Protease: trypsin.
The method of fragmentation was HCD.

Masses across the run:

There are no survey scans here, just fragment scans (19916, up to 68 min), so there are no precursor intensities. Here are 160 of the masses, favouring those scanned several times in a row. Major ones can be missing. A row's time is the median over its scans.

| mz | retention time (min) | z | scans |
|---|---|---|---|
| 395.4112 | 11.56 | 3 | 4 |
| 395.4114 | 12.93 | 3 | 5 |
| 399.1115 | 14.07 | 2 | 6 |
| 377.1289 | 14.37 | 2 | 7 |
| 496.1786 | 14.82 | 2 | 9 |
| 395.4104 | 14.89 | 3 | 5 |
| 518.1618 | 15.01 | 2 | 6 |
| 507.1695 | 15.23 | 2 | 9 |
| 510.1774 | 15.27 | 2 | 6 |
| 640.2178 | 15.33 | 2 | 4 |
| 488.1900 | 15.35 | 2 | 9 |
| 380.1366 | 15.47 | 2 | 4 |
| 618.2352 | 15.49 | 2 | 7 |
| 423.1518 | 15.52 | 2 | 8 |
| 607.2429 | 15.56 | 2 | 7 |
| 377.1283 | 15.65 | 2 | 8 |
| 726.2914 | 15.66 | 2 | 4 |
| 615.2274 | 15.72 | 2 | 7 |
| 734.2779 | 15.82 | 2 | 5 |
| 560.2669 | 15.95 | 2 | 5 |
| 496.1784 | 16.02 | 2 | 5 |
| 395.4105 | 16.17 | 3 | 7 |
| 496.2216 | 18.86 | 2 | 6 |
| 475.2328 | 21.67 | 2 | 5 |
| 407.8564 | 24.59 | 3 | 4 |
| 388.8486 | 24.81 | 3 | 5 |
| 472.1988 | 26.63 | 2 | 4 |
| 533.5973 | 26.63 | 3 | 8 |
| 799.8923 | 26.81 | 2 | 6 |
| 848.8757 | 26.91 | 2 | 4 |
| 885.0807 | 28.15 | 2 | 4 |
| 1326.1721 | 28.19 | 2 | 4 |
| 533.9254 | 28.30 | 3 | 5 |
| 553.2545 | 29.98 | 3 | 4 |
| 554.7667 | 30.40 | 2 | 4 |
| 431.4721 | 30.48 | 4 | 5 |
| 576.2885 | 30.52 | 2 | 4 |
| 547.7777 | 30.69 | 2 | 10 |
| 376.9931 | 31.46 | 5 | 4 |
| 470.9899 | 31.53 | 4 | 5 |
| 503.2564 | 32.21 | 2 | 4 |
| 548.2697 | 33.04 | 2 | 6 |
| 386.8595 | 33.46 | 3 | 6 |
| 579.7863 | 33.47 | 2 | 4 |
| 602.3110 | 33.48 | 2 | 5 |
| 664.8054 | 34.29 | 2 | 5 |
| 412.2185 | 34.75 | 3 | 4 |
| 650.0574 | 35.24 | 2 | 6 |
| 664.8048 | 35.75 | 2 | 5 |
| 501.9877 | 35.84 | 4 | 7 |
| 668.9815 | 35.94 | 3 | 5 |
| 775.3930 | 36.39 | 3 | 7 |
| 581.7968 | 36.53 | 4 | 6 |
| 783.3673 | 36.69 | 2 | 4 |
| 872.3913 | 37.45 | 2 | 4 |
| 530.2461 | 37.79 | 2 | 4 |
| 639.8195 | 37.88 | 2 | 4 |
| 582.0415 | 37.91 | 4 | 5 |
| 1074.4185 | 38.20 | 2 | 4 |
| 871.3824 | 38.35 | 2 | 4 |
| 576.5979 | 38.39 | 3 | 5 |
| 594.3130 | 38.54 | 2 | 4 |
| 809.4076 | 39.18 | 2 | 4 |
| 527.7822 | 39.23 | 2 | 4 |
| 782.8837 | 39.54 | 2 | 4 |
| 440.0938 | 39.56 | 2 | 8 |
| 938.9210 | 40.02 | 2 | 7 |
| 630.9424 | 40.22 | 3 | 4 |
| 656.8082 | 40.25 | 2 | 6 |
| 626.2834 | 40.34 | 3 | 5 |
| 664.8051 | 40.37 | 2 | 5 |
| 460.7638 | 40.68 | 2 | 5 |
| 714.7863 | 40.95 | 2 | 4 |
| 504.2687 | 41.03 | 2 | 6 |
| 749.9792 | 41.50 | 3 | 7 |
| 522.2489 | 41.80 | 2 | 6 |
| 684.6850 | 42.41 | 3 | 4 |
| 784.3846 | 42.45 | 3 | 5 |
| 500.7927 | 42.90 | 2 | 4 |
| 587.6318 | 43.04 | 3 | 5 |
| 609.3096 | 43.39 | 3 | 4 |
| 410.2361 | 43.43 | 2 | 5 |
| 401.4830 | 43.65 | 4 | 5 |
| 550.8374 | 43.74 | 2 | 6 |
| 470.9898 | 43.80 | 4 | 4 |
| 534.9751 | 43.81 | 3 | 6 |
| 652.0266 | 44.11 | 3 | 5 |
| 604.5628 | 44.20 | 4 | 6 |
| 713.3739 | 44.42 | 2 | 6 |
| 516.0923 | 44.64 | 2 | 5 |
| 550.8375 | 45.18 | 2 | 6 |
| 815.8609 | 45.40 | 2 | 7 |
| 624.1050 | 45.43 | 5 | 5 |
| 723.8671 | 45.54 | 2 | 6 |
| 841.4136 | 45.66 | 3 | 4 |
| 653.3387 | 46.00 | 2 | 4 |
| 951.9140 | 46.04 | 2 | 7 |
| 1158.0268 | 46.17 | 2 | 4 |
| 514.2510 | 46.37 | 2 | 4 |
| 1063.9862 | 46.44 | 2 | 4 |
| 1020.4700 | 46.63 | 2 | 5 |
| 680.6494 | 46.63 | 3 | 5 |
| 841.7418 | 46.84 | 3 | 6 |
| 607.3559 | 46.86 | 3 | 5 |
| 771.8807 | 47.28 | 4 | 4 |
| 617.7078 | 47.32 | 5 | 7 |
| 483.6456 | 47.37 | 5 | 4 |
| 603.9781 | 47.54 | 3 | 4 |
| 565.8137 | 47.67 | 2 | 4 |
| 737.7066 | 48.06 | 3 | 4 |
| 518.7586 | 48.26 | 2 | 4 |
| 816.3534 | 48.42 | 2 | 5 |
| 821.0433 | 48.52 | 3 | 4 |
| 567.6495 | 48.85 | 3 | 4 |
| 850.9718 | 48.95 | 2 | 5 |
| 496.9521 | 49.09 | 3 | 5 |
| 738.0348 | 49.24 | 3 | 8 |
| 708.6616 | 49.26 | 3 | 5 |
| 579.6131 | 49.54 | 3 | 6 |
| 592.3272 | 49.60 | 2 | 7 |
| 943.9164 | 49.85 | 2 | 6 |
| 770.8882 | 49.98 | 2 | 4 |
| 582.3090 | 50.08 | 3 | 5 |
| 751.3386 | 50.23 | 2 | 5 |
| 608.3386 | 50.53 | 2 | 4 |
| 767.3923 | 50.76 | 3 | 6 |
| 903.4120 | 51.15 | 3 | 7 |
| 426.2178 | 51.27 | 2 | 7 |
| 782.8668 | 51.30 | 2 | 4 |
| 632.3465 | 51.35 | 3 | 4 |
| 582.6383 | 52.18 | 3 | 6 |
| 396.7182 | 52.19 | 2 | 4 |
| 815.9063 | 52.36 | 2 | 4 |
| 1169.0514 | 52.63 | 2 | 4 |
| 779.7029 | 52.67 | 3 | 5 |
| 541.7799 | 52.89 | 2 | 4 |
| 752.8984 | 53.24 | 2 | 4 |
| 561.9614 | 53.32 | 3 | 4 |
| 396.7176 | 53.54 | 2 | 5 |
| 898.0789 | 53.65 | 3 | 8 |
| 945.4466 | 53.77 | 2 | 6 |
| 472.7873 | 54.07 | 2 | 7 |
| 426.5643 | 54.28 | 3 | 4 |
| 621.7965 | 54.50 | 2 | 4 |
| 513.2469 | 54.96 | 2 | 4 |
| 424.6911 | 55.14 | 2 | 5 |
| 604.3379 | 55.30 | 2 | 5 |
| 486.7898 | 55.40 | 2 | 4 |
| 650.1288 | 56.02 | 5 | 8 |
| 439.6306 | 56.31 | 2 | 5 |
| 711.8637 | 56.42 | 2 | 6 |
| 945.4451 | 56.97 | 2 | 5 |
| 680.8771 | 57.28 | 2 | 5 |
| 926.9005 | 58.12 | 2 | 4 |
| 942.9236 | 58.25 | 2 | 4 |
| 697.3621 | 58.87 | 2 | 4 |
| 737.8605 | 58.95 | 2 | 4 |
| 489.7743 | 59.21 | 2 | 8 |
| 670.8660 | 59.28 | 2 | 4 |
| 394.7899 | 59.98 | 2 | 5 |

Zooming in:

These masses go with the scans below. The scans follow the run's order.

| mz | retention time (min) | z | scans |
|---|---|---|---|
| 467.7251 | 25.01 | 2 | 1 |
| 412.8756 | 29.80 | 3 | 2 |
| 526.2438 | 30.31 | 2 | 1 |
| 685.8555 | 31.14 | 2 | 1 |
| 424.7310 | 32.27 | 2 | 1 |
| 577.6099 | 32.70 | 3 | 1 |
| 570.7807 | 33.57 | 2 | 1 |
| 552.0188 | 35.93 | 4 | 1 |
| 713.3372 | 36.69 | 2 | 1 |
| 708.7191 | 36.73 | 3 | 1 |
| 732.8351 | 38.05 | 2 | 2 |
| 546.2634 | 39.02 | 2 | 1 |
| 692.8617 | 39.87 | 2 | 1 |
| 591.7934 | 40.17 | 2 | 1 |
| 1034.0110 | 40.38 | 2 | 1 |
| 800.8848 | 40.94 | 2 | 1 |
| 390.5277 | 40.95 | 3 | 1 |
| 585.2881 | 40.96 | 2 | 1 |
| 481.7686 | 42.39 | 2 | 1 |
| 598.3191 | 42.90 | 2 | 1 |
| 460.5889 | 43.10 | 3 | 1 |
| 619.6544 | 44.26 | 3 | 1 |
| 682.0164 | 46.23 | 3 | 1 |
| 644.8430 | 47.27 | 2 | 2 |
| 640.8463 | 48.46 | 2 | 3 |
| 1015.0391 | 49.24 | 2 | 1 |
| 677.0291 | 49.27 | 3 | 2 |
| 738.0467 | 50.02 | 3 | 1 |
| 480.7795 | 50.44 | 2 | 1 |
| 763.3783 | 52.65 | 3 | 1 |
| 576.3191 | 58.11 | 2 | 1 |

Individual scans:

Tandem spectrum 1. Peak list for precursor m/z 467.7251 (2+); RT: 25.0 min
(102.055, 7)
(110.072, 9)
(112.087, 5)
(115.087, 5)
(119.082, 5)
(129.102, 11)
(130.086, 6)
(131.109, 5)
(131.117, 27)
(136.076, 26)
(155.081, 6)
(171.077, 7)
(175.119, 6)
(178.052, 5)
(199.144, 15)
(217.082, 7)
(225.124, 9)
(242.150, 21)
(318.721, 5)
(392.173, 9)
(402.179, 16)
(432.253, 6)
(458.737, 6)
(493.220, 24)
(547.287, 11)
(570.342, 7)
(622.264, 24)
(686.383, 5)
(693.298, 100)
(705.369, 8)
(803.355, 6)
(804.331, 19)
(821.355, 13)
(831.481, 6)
Peak identities: 175.119 [y(1)], 392.173 [y(3)], 493.220 [y(4)], 622.264 [y(5)], 693.298 [y(6)], 821.355 [y(7)], 242.150 [b(2)], 803.355 [y(7)-H2O], 804.331 [y(7)-NH3], 402.179 [y(7)-H2O^2+], 225.124 [b(2)-NH3], 102.055 [imm E], 112.087 [imm R-NH3]
Sequence: IQAETGC[Carbamidomethyl]R
Certainty: confident

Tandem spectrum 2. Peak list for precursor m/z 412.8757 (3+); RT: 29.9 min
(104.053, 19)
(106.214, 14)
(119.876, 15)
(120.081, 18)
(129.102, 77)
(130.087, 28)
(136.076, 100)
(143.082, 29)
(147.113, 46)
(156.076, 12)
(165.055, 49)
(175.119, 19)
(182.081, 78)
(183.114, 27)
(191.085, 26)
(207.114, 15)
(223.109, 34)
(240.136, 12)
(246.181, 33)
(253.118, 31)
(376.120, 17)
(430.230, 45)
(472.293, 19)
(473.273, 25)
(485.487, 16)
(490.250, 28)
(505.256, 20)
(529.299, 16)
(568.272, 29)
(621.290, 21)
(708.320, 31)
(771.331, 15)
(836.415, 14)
Peak identities: 147.113 [y(1)], 246.181 [y(2)], 490.250 [y(4)], 621.290 [y(5)], 708.320 [y(6)], 430.230 [b(4)], 529.299 [b(5)], 129.102 [y(1)-H2O], 130.087 [y(1)-NH3], 183.114 [b(2)-NH3], 376.120 [int(MED)], 104.053 [imm M]
Sequence: KATEVSMEDVK
Certainty: confident

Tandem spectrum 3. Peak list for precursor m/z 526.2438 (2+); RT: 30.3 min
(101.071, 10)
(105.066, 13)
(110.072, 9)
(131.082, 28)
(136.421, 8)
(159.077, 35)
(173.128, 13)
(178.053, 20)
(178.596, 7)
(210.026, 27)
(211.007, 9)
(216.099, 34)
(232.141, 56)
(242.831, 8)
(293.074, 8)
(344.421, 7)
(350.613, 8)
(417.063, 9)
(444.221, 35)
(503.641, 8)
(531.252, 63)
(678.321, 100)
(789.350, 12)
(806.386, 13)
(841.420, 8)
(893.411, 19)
Peak identities: 232.141 [y(2)], 444.221 [y(4)], 531.252 [y(5)], 678.321 [y(6)], 806.386 [y(7)], 893.411 [y(8)], 159.077 [b(2)], 789.350 [y(7)-NH3], 131.082 [a(2)], 216.099 [int(SQ)], 101.071 [imm Q]
Sequence: SASQFSPDGR
Certainty: confident

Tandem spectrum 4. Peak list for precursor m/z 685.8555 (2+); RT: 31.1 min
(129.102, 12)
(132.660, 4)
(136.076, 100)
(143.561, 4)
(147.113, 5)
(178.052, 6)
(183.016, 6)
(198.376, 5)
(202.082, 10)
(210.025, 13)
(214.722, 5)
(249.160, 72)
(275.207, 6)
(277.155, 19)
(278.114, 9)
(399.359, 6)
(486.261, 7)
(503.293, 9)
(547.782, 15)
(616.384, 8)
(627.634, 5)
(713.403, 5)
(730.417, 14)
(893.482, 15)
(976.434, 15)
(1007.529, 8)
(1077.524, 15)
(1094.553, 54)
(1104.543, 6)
Peak identities: 147.113 [y(1)], 275.207 [y(2)], 503.293 [y(4)], 616.384 [y(5)], 730.417 [y(6)], 893.482 [y(7)], 1007.529 [y(8)], 1094.553 [y(9)], 547.782 [y(9)^2+], 277.155 [b(2)], 129.102 [y(1)-H2O], 486.261 [y(4)-NH3], 713.403 [y(6)-NH3], 1077.524 [y(9)-NH3], 249.160 [a(2)], 202.082 [int(SN)], 278.114 [int(NY)], 136.076 [imm Y]
Sequence: YLSNYNLNNKK
Certainty: confident

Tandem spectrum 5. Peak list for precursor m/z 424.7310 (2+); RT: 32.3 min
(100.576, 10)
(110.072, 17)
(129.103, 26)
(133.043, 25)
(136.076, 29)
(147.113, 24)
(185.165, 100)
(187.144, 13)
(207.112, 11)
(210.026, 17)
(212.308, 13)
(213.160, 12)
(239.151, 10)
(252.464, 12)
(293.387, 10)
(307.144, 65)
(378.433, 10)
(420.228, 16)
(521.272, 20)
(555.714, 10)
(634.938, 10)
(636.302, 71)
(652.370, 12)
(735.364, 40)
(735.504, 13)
Peak identities: 147.113 [y(1)], 307.144 [y(2)], 420.228 [y(3)], 521.272 [y(4)], 636.302 [y(5)], 735.364 [y(6)], 213.160 [b(2)], 129.103 [y(1)-H2O], 185.165 [a(2)], 133.043 [imm C(cam)]
Sequence: IVDTLC[Carbamidomethyl]K
Certainty: confident

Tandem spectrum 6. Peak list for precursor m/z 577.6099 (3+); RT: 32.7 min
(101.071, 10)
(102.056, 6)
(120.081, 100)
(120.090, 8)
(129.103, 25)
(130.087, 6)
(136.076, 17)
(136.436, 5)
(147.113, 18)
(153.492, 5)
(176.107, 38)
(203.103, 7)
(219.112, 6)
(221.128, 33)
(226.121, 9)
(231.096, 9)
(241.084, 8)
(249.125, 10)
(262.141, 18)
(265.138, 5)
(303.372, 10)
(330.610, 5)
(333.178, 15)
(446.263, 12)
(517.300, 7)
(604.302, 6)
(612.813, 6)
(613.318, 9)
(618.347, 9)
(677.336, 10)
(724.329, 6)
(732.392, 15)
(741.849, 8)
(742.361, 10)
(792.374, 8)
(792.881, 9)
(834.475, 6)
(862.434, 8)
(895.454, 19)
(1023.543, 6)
Peak identities: 147.113 [y(1)], 262.141 [y(2)], 333.178 [y(3)], 446.263 [y(4)], 517.300 [y(5)], 618.347 [y(6)], 732.392 [y(7)], 895.454 [y(8)], 1023.543 [y(9)], 612.813 [y(11)^2+], 677.336 [y(12)^2+], 741.849 [y(13)^2+], 792.374 [y(14)^2+], 249.125 [b(2)], 129.103 [y(1)-H2O], 130.087 [y(1)-NH3], 604.302 [y(11)-NH3^2+], 221.128 [a(2)], 102.056 [imm E], 120.081 [imm F], 136.076 [imm Y], 613.318 [y(11)^2+ 13C], 792.881 [y(14)^2+ 13C]
Sequence: FTEESNKYNTALADK
Certainty: confident

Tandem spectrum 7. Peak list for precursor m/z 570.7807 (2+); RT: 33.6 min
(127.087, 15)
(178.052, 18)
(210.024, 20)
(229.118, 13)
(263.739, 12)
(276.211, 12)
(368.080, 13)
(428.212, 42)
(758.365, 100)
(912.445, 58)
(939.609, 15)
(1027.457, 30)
Peak identities: 758.365 [y(6)], 428.212 [y(7)^2+], 912.445 [y(8)], 1027.457 [y(9)], 229.118 [b(2)]
Sequence: IDGPPEEVER
Certainty: probable

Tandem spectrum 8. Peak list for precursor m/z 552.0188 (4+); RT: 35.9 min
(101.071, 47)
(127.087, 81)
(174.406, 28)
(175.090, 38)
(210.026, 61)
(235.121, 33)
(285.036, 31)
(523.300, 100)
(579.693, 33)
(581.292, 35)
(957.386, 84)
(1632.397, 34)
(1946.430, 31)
Peak identities: 523.300 [y(5)], 581.292 [b(5)], 957.386 [b(8)], 175.090 [a(2)], 235.121 [int(PH)], 101.071 [imm Q]
Sequence: AMLHQC[Carbamidomethyl]TDIQQDLQPHAAK
Certainty: possible

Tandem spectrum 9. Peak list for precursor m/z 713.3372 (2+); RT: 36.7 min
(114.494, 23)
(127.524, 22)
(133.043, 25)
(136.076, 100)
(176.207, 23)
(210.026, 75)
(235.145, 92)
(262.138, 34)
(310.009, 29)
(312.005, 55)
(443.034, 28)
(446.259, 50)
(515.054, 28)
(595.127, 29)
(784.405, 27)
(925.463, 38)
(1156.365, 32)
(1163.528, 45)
Peak identities: 262.138 [y(2)], 446.259 [y(4)], 1163.528 [y(10)], 784.405 [y(7)-H2O], 235.145 [a(2)], 133.043 [imm C(cam)], 136.076 [imm Y]
Sequence: YVC[Carbamidomethyl]NSQDIALDK
Certainty: likely

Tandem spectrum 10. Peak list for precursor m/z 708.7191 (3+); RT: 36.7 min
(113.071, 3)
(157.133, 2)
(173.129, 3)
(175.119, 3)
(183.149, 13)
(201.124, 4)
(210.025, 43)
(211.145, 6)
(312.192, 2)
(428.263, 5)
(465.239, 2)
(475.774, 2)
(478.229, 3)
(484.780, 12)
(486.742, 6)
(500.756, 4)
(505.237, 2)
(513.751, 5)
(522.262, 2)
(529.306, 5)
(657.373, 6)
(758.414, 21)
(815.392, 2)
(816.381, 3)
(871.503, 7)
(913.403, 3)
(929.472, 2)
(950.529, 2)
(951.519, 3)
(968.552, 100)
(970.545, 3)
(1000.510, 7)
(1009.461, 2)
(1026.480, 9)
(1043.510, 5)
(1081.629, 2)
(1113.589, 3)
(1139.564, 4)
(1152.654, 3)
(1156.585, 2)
Peak identities: 175.119 [y(1)], 428.263 [y(4)], 529.306 [y(5)], 657.373 [y(6)], 758.414 [y(7)], 871.503 [y(8)], 968.552 [y(9)], 484.780 [y(9)^2+], 1081.629 [y(10)], 201.124 [b(2)], 815.392 [b(7)], 486.742 [b(8)^2+], 1043.510 [b(9)], 522.262 [b(9)^2+], 1156.585 [b(10)], 950.529 [y(9)-H2O], 951.519 [y(9)-NH3], 475.774 [y(9)-H2O^2+], 478.229 [b(8)-NH3^2+], 1026.480 [b(9)-NH3], 513.751 [b(9)-NH3^2+], 1139.564 [b(10)-NH3], 173.129 [a(2)], 183.149 [int(IP-CO)], 211.145 [int(IP)], 312.192 [int(PIT)]
Sequence: ISENKNER[Deamidated]AIPITQTGPVR
Certainty: probable

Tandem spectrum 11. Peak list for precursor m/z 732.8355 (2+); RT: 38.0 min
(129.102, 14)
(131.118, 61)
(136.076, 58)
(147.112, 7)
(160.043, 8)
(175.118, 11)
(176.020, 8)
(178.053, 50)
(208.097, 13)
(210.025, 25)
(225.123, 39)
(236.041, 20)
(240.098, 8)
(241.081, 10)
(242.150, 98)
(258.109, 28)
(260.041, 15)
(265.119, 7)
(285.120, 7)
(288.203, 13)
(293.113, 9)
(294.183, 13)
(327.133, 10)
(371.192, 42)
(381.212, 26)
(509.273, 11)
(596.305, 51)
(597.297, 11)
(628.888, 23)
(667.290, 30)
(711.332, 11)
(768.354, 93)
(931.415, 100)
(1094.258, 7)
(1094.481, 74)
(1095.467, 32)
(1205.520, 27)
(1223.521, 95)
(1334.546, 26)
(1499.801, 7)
Peak identities: 147.112 [y(1)], 294.183 [y(2)], 381.212 [y(3)], 509.273 [y(4)], 596.305 [y(5)], 711.332 [y(6)], 768.354 [y(7)], 931.415 [y(8)], 1094.481 [y(9)], 1223.521 [y(10)], 242.150 [b(2)], 371.192 [b(3)], 129.102 [y(1)-H2O], 1205.520 [y(10)-H2O], 1334.546 [y(11)-NH3], 667.290 [y(11)-H2O^2+], 225.123 [b(2)-NH3], 240.098 [int(QE-H2O)], 258.109 [int(QE)], 265.119 [int(EY-CO)], 293.113 [int(EY)], 327.133 [int(YY)], 136.076 [imm Y]
Sequence: IQEYYGDSQSFK
Certainty: confident

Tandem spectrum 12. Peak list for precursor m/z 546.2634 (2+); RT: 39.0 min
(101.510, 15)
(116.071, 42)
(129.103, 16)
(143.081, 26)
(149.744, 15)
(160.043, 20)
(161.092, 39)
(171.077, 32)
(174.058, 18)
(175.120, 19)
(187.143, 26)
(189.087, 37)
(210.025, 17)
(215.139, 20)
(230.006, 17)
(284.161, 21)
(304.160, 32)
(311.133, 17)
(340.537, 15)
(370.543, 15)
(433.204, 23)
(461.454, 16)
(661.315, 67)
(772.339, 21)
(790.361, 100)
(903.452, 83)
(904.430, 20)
Peak identities: 175.120 [y(1)], 304.160 [y(2)], 433.204 [y(3)], 661.315 [y(5)], 790.361 [y(6)], 903.452 [y(7)], 189.087 [b(2)], 772.339 [y(6)-H2O], 171.077 [b(2)-H2O], 284.161 [b(3)-H2O], 161.092 [a(2)], 187.143 [int(TL-CO)], 215.139 [int(TL)]
Sequence: STLEDLEER
Certainty: confident

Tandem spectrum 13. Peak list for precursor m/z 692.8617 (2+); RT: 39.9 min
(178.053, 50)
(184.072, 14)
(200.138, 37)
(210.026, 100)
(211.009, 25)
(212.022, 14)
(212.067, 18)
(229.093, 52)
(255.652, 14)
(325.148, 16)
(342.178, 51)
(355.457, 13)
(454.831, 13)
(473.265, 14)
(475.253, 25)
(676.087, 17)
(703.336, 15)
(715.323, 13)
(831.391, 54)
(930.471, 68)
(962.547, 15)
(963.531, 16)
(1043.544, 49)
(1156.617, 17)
Peak identities: 703.336 [y(6)], 831.391 [y(7)], 930.471 [y(8)], 1043.544 [y(9)], 1156.617 [y(10)], 229.093 [b(2)], 342.178 [b(3)], 212.067 [b(2)-NH3], 325.148 [b(3)-NH3]
Sequence: NNLLVQQAEEAR
Certainty: probable

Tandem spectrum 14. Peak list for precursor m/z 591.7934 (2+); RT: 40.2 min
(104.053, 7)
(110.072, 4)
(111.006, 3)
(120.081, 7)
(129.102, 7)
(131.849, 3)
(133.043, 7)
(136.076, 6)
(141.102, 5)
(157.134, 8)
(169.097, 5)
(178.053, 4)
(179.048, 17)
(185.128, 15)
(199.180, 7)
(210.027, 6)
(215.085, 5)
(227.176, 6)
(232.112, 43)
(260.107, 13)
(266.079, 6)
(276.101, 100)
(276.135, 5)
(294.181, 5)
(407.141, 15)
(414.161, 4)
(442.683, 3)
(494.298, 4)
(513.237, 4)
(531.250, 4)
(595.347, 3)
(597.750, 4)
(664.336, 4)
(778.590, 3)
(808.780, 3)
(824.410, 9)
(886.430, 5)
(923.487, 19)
Peak identities: 294.181 [y(2)], 494.298 [y(4)], 595.347 [y(5)], 824.410 [y(7)], 923.487 [y(8)], 260.107 [b(2)], 129.102 [y(1)-H2O], 133.043 [a(1)], 232.112 [a(2)], 120.081 [imm F]
Sequence: C[Carbamidomethyl]VVNDTTVFK
Certainty: confident

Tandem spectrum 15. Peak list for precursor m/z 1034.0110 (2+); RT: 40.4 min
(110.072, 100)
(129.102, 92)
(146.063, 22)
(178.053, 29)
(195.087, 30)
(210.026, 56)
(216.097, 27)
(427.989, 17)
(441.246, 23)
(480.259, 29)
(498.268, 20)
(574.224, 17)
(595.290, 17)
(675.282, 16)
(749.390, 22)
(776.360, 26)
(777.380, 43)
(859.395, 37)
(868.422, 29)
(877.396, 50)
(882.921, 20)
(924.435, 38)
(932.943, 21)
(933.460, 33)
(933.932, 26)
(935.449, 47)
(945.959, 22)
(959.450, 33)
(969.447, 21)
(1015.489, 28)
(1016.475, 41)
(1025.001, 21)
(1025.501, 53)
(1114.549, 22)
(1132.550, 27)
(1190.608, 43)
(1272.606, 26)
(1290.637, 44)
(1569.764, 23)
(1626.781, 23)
Peak identities: 441.246 [y(4)], 498.268 [y(5)], 776.360 [y(7)], 877.396 [y(8)], 1132.550 [y(11)], 1290.637 [y(13)], 777.380 [b(7)], 935.449 [b(9)], 1190.608 [b(12)], 1569.764 [b(15)], 1626.781 [b(16)], 932.943 [b(18)^2+], 480.259 [y(5)-H2O], 595.290 [y(6)-H2O], 859.395 [y(8)-H2O], 1015.489 [y(10)-H2O], 1114.549 [y(11)-H2O], 1272.606 [y(13)-H2O], 924.435 [b(18)-NH3^2+], 959.450 [b(19)-H2O^2+], 749.390 [a(7)], 1025.001 [precursor-H2O^2+], 1025.501 [precursor-NH3^2+], 195.087 [int(GH)], 216.097 [int(SQ)], 110.072 [imm H]
Sequence: KYSQGNVSAVGVTYDGHTAL
Certainty: probable

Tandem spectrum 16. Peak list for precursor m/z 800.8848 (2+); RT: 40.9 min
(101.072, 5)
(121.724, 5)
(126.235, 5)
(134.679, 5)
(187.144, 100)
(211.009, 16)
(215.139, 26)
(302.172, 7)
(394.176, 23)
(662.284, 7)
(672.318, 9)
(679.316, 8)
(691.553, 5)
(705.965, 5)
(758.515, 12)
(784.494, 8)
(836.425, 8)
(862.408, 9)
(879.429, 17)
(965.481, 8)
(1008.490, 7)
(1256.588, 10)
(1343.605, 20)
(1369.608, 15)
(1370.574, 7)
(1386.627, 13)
Peak identities: 394.176 [y(3)], 679.316 [y(5)], 879.429 [y(7)], 1008.490 [y(8)], 1386.627 [y(12)], 215.139 [b(2)], 302.172 [b(3)], 662.284 [y(5)-NH3], 862.408 [y(7)-NH3], 1369.608 [y(12)-NH3], 187.144 [a(2)], 101.072 [imm Q]
Sequence: TISGSFESLQR[Deamidated]SC[Carbamidomethyl]K
Certainty: probable

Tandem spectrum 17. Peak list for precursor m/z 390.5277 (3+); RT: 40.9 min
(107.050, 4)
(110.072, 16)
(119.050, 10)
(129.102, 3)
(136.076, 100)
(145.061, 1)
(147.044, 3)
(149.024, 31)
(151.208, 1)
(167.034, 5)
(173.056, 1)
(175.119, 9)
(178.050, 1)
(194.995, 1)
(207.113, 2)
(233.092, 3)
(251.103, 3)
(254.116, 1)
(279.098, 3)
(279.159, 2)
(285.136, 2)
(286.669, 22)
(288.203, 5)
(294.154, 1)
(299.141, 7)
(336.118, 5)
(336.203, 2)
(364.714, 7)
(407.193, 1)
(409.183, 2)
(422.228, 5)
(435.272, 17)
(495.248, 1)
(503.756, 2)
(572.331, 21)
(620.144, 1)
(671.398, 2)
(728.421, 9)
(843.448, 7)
Peak identities: 175.119 [y(1)], 288.203 [y(2)], 435.272 [y(3)], 572.331 [y(4)], 286.669 [y(4)^2+], 671.398 [y(5)], 336.203 [y(5)^2+], 728.421 [y(6)], 364.714 [y(6)^2+], 843.448 [y(7)], 422.228 [y(7)^2+], 503.756 [y(8)^2+], 495.248 [y(8)-NH3^2+], 299.141 [a(2)], 145.061 [int(DG-CO)], 173.056 [int(DG)], 251.103 [int(YD-CO)], 279.098 [int(YD)], 285.136 [int(HF)], 294.154 [int(GVH)], 336.118 [int(YDG)], 409.183 [int(DGVH)], 110.072 [imm H], 136.076 [imm Y]
Sequence: YYDGVHFLR
Certainty: confident

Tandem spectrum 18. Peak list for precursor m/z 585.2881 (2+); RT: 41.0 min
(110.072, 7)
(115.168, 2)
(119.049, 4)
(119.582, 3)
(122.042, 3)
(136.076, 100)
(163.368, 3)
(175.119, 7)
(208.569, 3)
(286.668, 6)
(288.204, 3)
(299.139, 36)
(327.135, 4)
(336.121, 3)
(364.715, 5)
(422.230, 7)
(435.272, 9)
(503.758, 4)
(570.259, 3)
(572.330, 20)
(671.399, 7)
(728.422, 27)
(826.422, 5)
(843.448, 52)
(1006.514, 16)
The same neutral mass as scan 17, at another charge and at about the same time. The peaks in common include that scan's y(4), y(4)^2+, y(5), y(6), y(6)^2+, y(7), y(7)^2+ and y(8)^2+.
Peak identities: 175.119 [y(1)], 288.204 [y(2)], 435.272 [y(3)], 572.330 [y(4)], 286.668 [y(4)^2+], 671.399 [y(5)], 728.422 [y(6)], 364.715 [y(6)^2+], 843.448 [y(7)], 422.230 [y(7)^2+], 1006.514 [y(8)], 503.758 [y(8)^2+], 327.135 [b(2)], 826.422 [y(7)-NH3], 299.139 [a(2)], 336.121 [int(YDG)], 110.072 [imm H], 136.076 [imm Y]
Sequence: YYDGVHFLR
Certainty: confident

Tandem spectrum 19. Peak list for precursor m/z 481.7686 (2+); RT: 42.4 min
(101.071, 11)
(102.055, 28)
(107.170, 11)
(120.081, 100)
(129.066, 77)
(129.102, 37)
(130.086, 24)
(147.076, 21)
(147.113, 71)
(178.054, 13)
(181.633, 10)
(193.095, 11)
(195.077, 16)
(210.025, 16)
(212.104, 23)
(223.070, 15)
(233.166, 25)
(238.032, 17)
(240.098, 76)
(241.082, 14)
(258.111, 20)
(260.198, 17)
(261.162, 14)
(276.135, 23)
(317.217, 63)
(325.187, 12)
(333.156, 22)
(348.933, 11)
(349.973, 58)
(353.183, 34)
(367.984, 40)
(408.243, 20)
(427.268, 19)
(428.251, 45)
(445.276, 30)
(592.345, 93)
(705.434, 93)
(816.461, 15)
Peak identities: 147.113 [y(1)], 260.198 [y(2)], 317.217 [y(3)], 445.276 [y(4)], 592.345 [y(5)], 705.434 [y(6)], 258.111 [b(2)], 129.102 [y(1)-H2O], 130.086 [y(1)-NH3], 427.268 [y(4)-H2O], 428.251 [y(4)-NH3], 816.461 [y(7)-NH3], 240.098 [b(2)-H2O], 241.082 [b(2)-NH3], 353.183 [b(3)-H2O], 102.055 [a(1)], 233.166 [int(LF-CO)], 261.162 [int(LF)], 276.135 [int(FQ)], 333.156 [int(FQG)], 101.071 [imm Q], 120.081 [imm F]
Sequence: EQLFQGIK
Certainty: confident

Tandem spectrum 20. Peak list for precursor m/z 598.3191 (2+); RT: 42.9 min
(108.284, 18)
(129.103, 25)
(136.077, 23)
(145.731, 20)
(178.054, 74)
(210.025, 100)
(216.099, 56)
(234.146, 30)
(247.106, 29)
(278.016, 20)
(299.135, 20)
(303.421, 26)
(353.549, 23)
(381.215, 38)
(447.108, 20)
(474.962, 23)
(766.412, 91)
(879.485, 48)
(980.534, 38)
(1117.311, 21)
Peak identities: 234.146 [y(2)], 381.215 [y(3)], 766.412 [y(7)], 216.099 [b(2)], 129.103 [y(1)-H2O], 299.135 [b(3)-H2O]
Sequence: TNTIGNTLFSK
Certainty: confident

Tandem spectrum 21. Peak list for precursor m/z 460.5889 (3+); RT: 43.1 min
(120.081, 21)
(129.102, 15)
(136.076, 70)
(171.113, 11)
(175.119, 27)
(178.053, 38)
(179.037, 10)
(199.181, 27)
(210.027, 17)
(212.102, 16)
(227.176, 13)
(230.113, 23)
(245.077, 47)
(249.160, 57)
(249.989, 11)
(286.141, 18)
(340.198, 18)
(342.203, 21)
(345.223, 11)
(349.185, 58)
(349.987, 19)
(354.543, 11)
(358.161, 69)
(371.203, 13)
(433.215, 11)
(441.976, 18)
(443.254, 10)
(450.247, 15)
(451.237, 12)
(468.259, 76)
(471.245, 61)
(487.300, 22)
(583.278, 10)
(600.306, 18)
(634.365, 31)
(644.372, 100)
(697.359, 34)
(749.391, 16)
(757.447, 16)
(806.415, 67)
Peak identities: 230.113 [y(2)], 600.306 [y(5)], 697.359 [y(6)], 349.185 [y(6)^2+], 227.176 [b(2)], 342.203 [b(3)], 471.245 [b(4)], 212.102 [y(2)-H2O], 468.259 [y(4)-H2O], 583.278 [y(5)-NH3], 199.181 [a(2)], 340.198 [int(PNK)], 358.161 [int(IDE)], 371.203 [int(NKQ)]
Sequence: LIDELVPNKQPN
Certainty: confident

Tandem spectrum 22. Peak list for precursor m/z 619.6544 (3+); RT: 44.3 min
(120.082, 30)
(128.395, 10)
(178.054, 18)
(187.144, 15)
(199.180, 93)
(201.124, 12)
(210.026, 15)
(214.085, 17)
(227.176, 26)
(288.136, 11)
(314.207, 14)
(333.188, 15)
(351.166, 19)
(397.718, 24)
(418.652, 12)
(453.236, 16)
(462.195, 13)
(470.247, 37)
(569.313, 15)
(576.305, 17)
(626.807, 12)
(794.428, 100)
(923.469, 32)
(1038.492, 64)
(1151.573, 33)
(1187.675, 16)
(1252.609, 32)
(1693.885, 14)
Peak identities: 333.188 [y(3)], 470.247 [y(4)], 569.313 [y(5)], 794.428 [y(7)], 397.718 [y(7)^2+], 923.469 [y(8)], 1038.492 [y(9)], 1151.573 [y(10)], 1252.609 [y(11)], 626.807 [y(11)^2+], 227.176 [b(2)], 314.207 [b(3)], 453.236 [y(8)-H2O^2+], 199.180 [a(2)], 201.124 [int(LS)], 120.082 [imm F]
Sequence: LLSSGFTLDEPQVHASR
Certainty: confident

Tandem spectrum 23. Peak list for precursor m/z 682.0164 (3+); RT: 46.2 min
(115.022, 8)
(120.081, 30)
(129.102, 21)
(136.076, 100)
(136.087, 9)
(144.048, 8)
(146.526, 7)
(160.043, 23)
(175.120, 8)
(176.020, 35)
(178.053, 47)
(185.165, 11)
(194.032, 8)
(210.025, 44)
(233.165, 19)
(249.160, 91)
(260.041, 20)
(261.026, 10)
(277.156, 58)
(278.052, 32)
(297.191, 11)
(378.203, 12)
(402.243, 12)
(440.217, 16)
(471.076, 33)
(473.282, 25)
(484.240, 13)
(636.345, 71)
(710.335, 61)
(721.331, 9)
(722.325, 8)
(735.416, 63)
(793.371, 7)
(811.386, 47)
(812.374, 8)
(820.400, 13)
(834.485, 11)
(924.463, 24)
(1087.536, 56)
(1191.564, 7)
Peak identities: 175.120 [y(1)], 402.243 [y(3)], 473.282 [y(4)], 636.345 [y(5)], 735.416 [y(6)], 834.485 [y(7)], 721.331 [b(6)], 820.400 [b(7)], 1191.564 [b(12)-H2O], 120.081 [imm F], 136.076 [imm Y]
Sequence: KDC[Carbamidomethyl]IFGVGSGSTVVYAVQR at M+1
Certainty: probable

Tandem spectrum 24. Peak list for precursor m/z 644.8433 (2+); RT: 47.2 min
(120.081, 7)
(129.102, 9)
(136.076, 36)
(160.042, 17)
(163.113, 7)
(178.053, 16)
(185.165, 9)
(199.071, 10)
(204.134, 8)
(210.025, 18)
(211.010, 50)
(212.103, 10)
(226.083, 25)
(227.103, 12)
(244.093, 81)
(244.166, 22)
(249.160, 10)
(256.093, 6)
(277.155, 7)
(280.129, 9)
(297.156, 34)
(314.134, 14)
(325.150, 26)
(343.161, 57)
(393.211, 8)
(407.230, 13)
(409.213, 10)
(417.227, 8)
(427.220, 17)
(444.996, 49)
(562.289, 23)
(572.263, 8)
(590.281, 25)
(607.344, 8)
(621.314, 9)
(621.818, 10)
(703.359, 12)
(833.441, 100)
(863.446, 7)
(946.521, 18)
Peak identities: 244.166 [y(2)], 407.230 [y(3)], 607.344 [y(5)], 833.441 [y(7)], 417.227 [y(7)^2+], 946.521 [y(8)], 244.093 [b(2)], 343.161 [b(3)], 129.102 [y(1)-H2O], 226.083 [b(2)-H2O], 325.150 [b(3)-H2O], 227.103 [int(PE)], 249.160 [int(LY-CO)], 277.155 [int(LY)], 314.134 [int(PES)], 427.220 [int(IPES)], 590.281 [int(PESLY)], 136.076 [imm Y]
Sequence: ENVIPESLYPK
Certainty: confident

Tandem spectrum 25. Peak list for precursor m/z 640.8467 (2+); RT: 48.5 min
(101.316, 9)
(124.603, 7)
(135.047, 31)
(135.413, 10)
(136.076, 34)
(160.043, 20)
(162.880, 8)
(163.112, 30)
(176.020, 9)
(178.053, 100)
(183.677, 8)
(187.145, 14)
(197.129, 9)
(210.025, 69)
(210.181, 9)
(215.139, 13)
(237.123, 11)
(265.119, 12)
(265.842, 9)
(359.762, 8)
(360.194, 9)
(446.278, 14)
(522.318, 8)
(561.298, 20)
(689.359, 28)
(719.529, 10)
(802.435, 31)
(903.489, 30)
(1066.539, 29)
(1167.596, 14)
Peak identities: 446.278 [y(4)], 561.298 [y(5)], 689.359 [y(6)], 802.435 [y(7)], 903.489 [y(8)], 1066.539 [y(9)], 1167.596 [y(10)], 215.139 [b(2)], 197.129 [b(2)-H2O], 360.194 [b(3)-H2O], 187.145 [a(2)], 237.123 [int(TY-CO)], 265.119 [int(TY)], 136.076 [imm Y]
Sequence: ITYTLQDITGR
Certainty: probable
Lower-ranked matches: ITYTIQDITGR, unlikely
These differ only by I and L, which have the same mass.

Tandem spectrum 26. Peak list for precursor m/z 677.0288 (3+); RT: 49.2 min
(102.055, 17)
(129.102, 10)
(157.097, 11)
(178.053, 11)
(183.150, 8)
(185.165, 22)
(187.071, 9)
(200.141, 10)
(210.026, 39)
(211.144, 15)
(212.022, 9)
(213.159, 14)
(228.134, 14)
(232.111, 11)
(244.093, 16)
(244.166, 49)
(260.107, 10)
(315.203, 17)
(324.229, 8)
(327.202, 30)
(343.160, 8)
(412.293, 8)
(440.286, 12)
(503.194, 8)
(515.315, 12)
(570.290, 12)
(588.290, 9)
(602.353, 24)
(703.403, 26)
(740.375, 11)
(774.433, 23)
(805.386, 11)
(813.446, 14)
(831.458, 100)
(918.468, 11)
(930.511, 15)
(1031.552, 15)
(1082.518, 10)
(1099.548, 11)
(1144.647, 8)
Peak identities: 244.166 [y(2)], 315.203 [y(3)], 515.315 [y(5)], 602.353 [y(6)], 703.403 [y(7)], 774.433 [y(8)], 831.458 [y(9)], 930.511 [y(10)], 213.159 [b(2)], 1099.548 [b(10)], 129.102 [y(1)-H2O], 813.446 [y(9)-H2O], 740.375 [b(6)-NH3], 1082.518 [b(10)-NH3], 185.165 [a(2)], 157.097 [int(VG)], 187.071 [int(GE)], 228.134 [int(VGA)], 232.111 [int(C[Carbamidomethyl]V-CO)], 244.093 [int(GGE)], 260.107 [int(C[Carbamidomethyl]V)], 343.160 [int(VGGE)], 102.055 [imm E]
Sequence: IVN[Deamidated]LRC[Carbamidomethyl]VGGEVGATSSLAPK
Certainty: probable

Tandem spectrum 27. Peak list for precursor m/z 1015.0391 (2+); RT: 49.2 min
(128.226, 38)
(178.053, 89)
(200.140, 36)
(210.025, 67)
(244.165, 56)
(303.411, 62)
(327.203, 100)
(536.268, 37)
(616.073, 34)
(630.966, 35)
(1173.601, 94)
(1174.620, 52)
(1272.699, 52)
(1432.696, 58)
Peak identities: 244.165 [y(2)], 1173.601 [y(13)], 1272.699 [y(14)], 1432.696 [y(15)]
Sequence: IVN[Deamidated]LRC[Carbamidomethyl]VGGEVGATSSLAPK
Certainty: possible

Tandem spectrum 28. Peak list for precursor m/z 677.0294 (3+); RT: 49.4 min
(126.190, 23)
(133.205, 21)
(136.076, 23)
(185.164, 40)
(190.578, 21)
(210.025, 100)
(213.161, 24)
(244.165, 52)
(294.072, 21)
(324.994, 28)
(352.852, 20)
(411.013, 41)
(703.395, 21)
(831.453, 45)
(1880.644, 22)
Same precursor as scan 26 and at about the same time. Recurring here: that scan's b(2), y(2), y(7) and y(9).
Peak identities: 244.165 [y(2)], 703.395 [y(7)], 831.453 [y(9)], 213.161 [b(2)], 185.164 [a(2)]
Sequence: IVN[Deamidated]LRC[Carbamidomethyl]VGGEVGATSSLAPK
Certainty: possible

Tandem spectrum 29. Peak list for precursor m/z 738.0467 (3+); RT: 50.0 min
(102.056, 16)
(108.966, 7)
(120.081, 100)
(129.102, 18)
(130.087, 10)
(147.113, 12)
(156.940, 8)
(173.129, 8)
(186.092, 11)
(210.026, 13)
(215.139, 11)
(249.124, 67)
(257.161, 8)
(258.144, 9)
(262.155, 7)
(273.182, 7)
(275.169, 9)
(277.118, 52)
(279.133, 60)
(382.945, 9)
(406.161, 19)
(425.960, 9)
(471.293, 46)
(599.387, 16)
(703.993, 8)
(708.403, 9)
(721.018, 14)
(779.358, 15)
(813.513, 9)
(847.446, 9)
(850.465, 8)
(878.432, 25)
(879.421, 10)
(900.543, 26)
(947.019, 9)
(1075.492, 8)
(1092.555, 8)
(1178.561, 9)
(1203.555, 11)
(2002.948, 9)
Peak identities: 147.113 [y(1)], 275.169 [y(2)], 471.293 [y(4)], 599.387 [y(5)], 813.513 [y(7)], 900.543 [y(8)], 847.446 [y(14)^2+], 277.118 [b(2)], 406.161 [b(3)], 129.102 [y(1)-H2O], 130.087 [y(1)-NH3], 257.161 [y(2)-H2O], 258.144 [y(2)-NH3], 249.124 [a(2)], 215.139 [int(TL)], 102.056 [imm E], 120.081 [imm F]
Sequence: FEELN[Deamidated]M[Oxidation]DLFRSTLKPVQK
Certainty: probable

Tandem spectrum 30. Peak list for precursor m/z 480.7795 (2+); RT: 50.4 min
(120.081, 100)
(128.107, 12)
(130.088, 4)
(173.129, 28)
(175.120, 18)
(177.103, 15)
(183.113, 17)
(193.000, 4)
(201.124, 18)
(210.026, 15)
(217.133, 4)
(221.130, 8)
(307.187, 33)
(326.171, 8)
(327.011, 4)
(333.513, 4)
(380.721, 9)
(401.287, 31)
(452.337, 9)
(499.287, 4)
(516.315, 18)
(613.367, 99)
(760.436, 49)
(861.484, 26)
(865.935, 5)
Peak identities: 175.120 [y(1)], 401.287 [y(3)], 516.315 [y(4)], 613.367 [y(5)], 307.187 [y(5)^2+], 760.436 [y(6)], 380.721 [y(6)^2+], 861.484 [y(7)], 201.124 [b(2)], 499.287 [y(4)-NH3], 183.113 [b(2)-H2O], 173.129 [a(2)], 326.171 [int(PDI)], 120.081 [imm F]
Sequence: VTFPDIIR
Certainty: confident

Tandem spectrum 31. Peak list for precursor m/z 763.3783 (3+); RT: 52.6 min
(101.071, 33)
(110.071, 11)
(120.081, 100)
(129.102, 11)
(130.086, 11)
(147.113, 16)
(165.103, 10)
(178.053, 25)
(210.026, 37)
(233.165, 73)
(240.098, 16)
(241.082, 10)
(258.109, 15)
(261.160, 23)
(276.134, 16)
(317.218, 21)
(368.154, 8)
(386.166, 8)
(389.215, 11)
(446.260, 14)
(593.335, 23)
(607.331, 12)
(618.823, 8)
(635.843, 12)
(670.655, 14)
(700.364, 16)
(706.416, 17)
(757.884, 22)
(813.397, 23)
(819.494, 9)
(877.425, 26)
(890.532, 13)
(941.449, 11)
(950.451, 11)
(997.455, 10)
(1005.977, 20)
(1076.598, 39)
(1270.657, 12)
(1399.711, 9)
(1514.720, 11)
Peak identities: 147.113 [y(1)], 317.218 [y(3)], 446.260 [y(4)], 593.335 [y(5)], 706.416 [y(6)], 819.494 [y(7)], 890.532 [y(8)], 1076.598 [y(10)], 607.331 [y(11)^2+], 1270.657 [y(12)], 635.843 [y(12)^2+], 1399.711 [y(13)], 700.364 [y(13)^2+], 1514.720 [y(14)], 757.884 [y(14)^2+], 950.451 [y(17)^2+], 261.160 [b(2)], 389.215 [b(3)], 129.102 [y(1)-H2O], 130.086 [y(1)-NH3], 813.397 [y(15)-NH3^2+], 877.425 [y(16)-NH3^2+], 941.449 [y(17)-H2O^2+], 1005.977 [b(18)-H2O^2+], 233.165 [a(2)], 240.098 [int(QE-H2O)], 258.109 [int(QE)], 276.134 [int(FQ)], 368.154 [int(QEQ-H2O)], 386.166 [int(QEQ)], 101.071 [imm Q], 110.071 [imm H], 120.081 [imm F]
Sequence: LFQEQQN[Deamidated]EGHGEALLFEGIK
Certainty: probable
Lower-ranked matches: LFQEQ[Deamidated]QNEGHGEALLFEGIK, unlikely
The doubt is over which residue is modified.

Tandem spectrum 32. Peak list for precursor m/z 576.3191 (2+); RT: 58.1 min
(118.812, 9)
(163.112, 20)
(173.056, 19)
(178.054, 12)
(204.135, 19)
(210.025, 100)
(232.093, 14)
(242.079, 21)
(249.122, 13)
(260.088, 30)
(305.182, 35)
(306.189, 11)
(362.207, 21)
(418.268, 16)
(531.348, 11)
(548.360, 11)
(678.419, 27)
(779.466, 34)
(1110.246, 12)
Peak identities: 204.135 [y(2)], 305.182 [y(3)], 418.268 [y(4)], 531.348 [y(5)], 678.419 [y(6)], 779.466 [y(7)], 173.056 [b(2)], 260.088 [b(3)], 242.079 [b(3)-H2O], 232.093 [a(3)], 249.122 [int(TF)], 362.207 [int(LTF)]
Sequence: DGSLTFLITGK
Certainty: confident

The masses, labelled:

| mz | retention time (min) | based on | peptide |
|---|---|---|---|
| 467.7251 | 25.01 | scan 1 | IQAETGC[Carbamidomethyl]R |
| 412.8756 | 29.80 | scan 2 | KATEVSMEDVK |
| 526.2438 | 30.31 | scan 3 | SASQFSPDGR |
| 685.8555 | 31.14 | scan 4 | YLSNYNLNNKK |
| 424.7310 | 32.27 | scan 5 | IVDTLC[Carbamidomethyl]K |
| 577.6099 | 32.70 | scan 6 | FTEESNKYNTALADK |
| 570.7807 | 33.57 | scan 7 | IDGPPEEVER |
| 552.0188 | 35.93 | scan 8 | AMLHQC[Carbamidomethyl]TDIQQDLQPHAAK (uncertain) |
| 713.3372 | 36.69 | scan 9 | YVC[Carbamidomethyl]NSQDIALDK (uncertain) |
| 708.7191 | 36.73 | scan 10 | ISENKNER[Deamidated]AIPITQTGPVR |
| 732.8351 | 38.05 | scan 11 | IQEYYGDSQSFK |
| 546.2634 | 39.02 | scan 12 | STLEDLEER |
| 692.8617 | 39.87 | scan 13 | NNLLVQQAEEAR |
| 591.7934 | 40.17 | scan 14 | C[Carbamidomethyl]VVNDTTVFK |
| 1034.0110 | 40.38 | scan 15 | KYSQGNVSAVGVTYDGHTAL |
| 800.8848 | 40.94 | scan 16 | TISGSFESLQR[Deamidated]SC[Carbamidomethyl]K |
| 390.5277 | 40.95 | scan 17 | YYDGVHFLR |
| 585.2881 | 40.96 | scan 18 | YYDGVHFLR |
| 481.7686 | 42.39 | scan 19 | EQLFQGIK |
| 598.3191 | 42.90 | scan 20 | TNTIGNTLFSK |
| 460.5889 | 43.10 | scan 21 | LIDELVPNKQPN |
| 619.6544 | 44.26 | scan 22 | LLSSGFTLDEPQVHASR |
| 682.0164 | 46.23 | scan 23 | KDC[Carbamidomethyl]IFGVGSGSTVVYAVQR at M+1 |
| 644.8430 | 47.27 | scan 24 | ENVIPESLYPK |
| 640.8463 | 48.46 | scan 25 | ITYTLQDITGR |
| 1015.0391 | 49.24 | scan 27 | IVN[Deamidated]LRC[Carbamidomethyl]VGGEVGATSSLAPK (only a guess) |
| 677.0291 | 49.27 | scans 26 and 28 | IVN[Deamidated]LRC[Carbamidomethyl]VGGEVGATSSLAPK |
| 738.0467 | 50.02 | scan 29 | FEELN[Deamidated]M[Oxidation]DLFRSTLKPVQK |
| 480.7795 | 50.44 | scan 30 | VTFPDIIR |
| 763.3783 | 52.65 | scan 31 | LFQEQQN[Deamidated]EGHGEALLFEGIK (site uncertain) |
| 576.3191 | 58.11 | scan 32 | DGSLTFLITGK |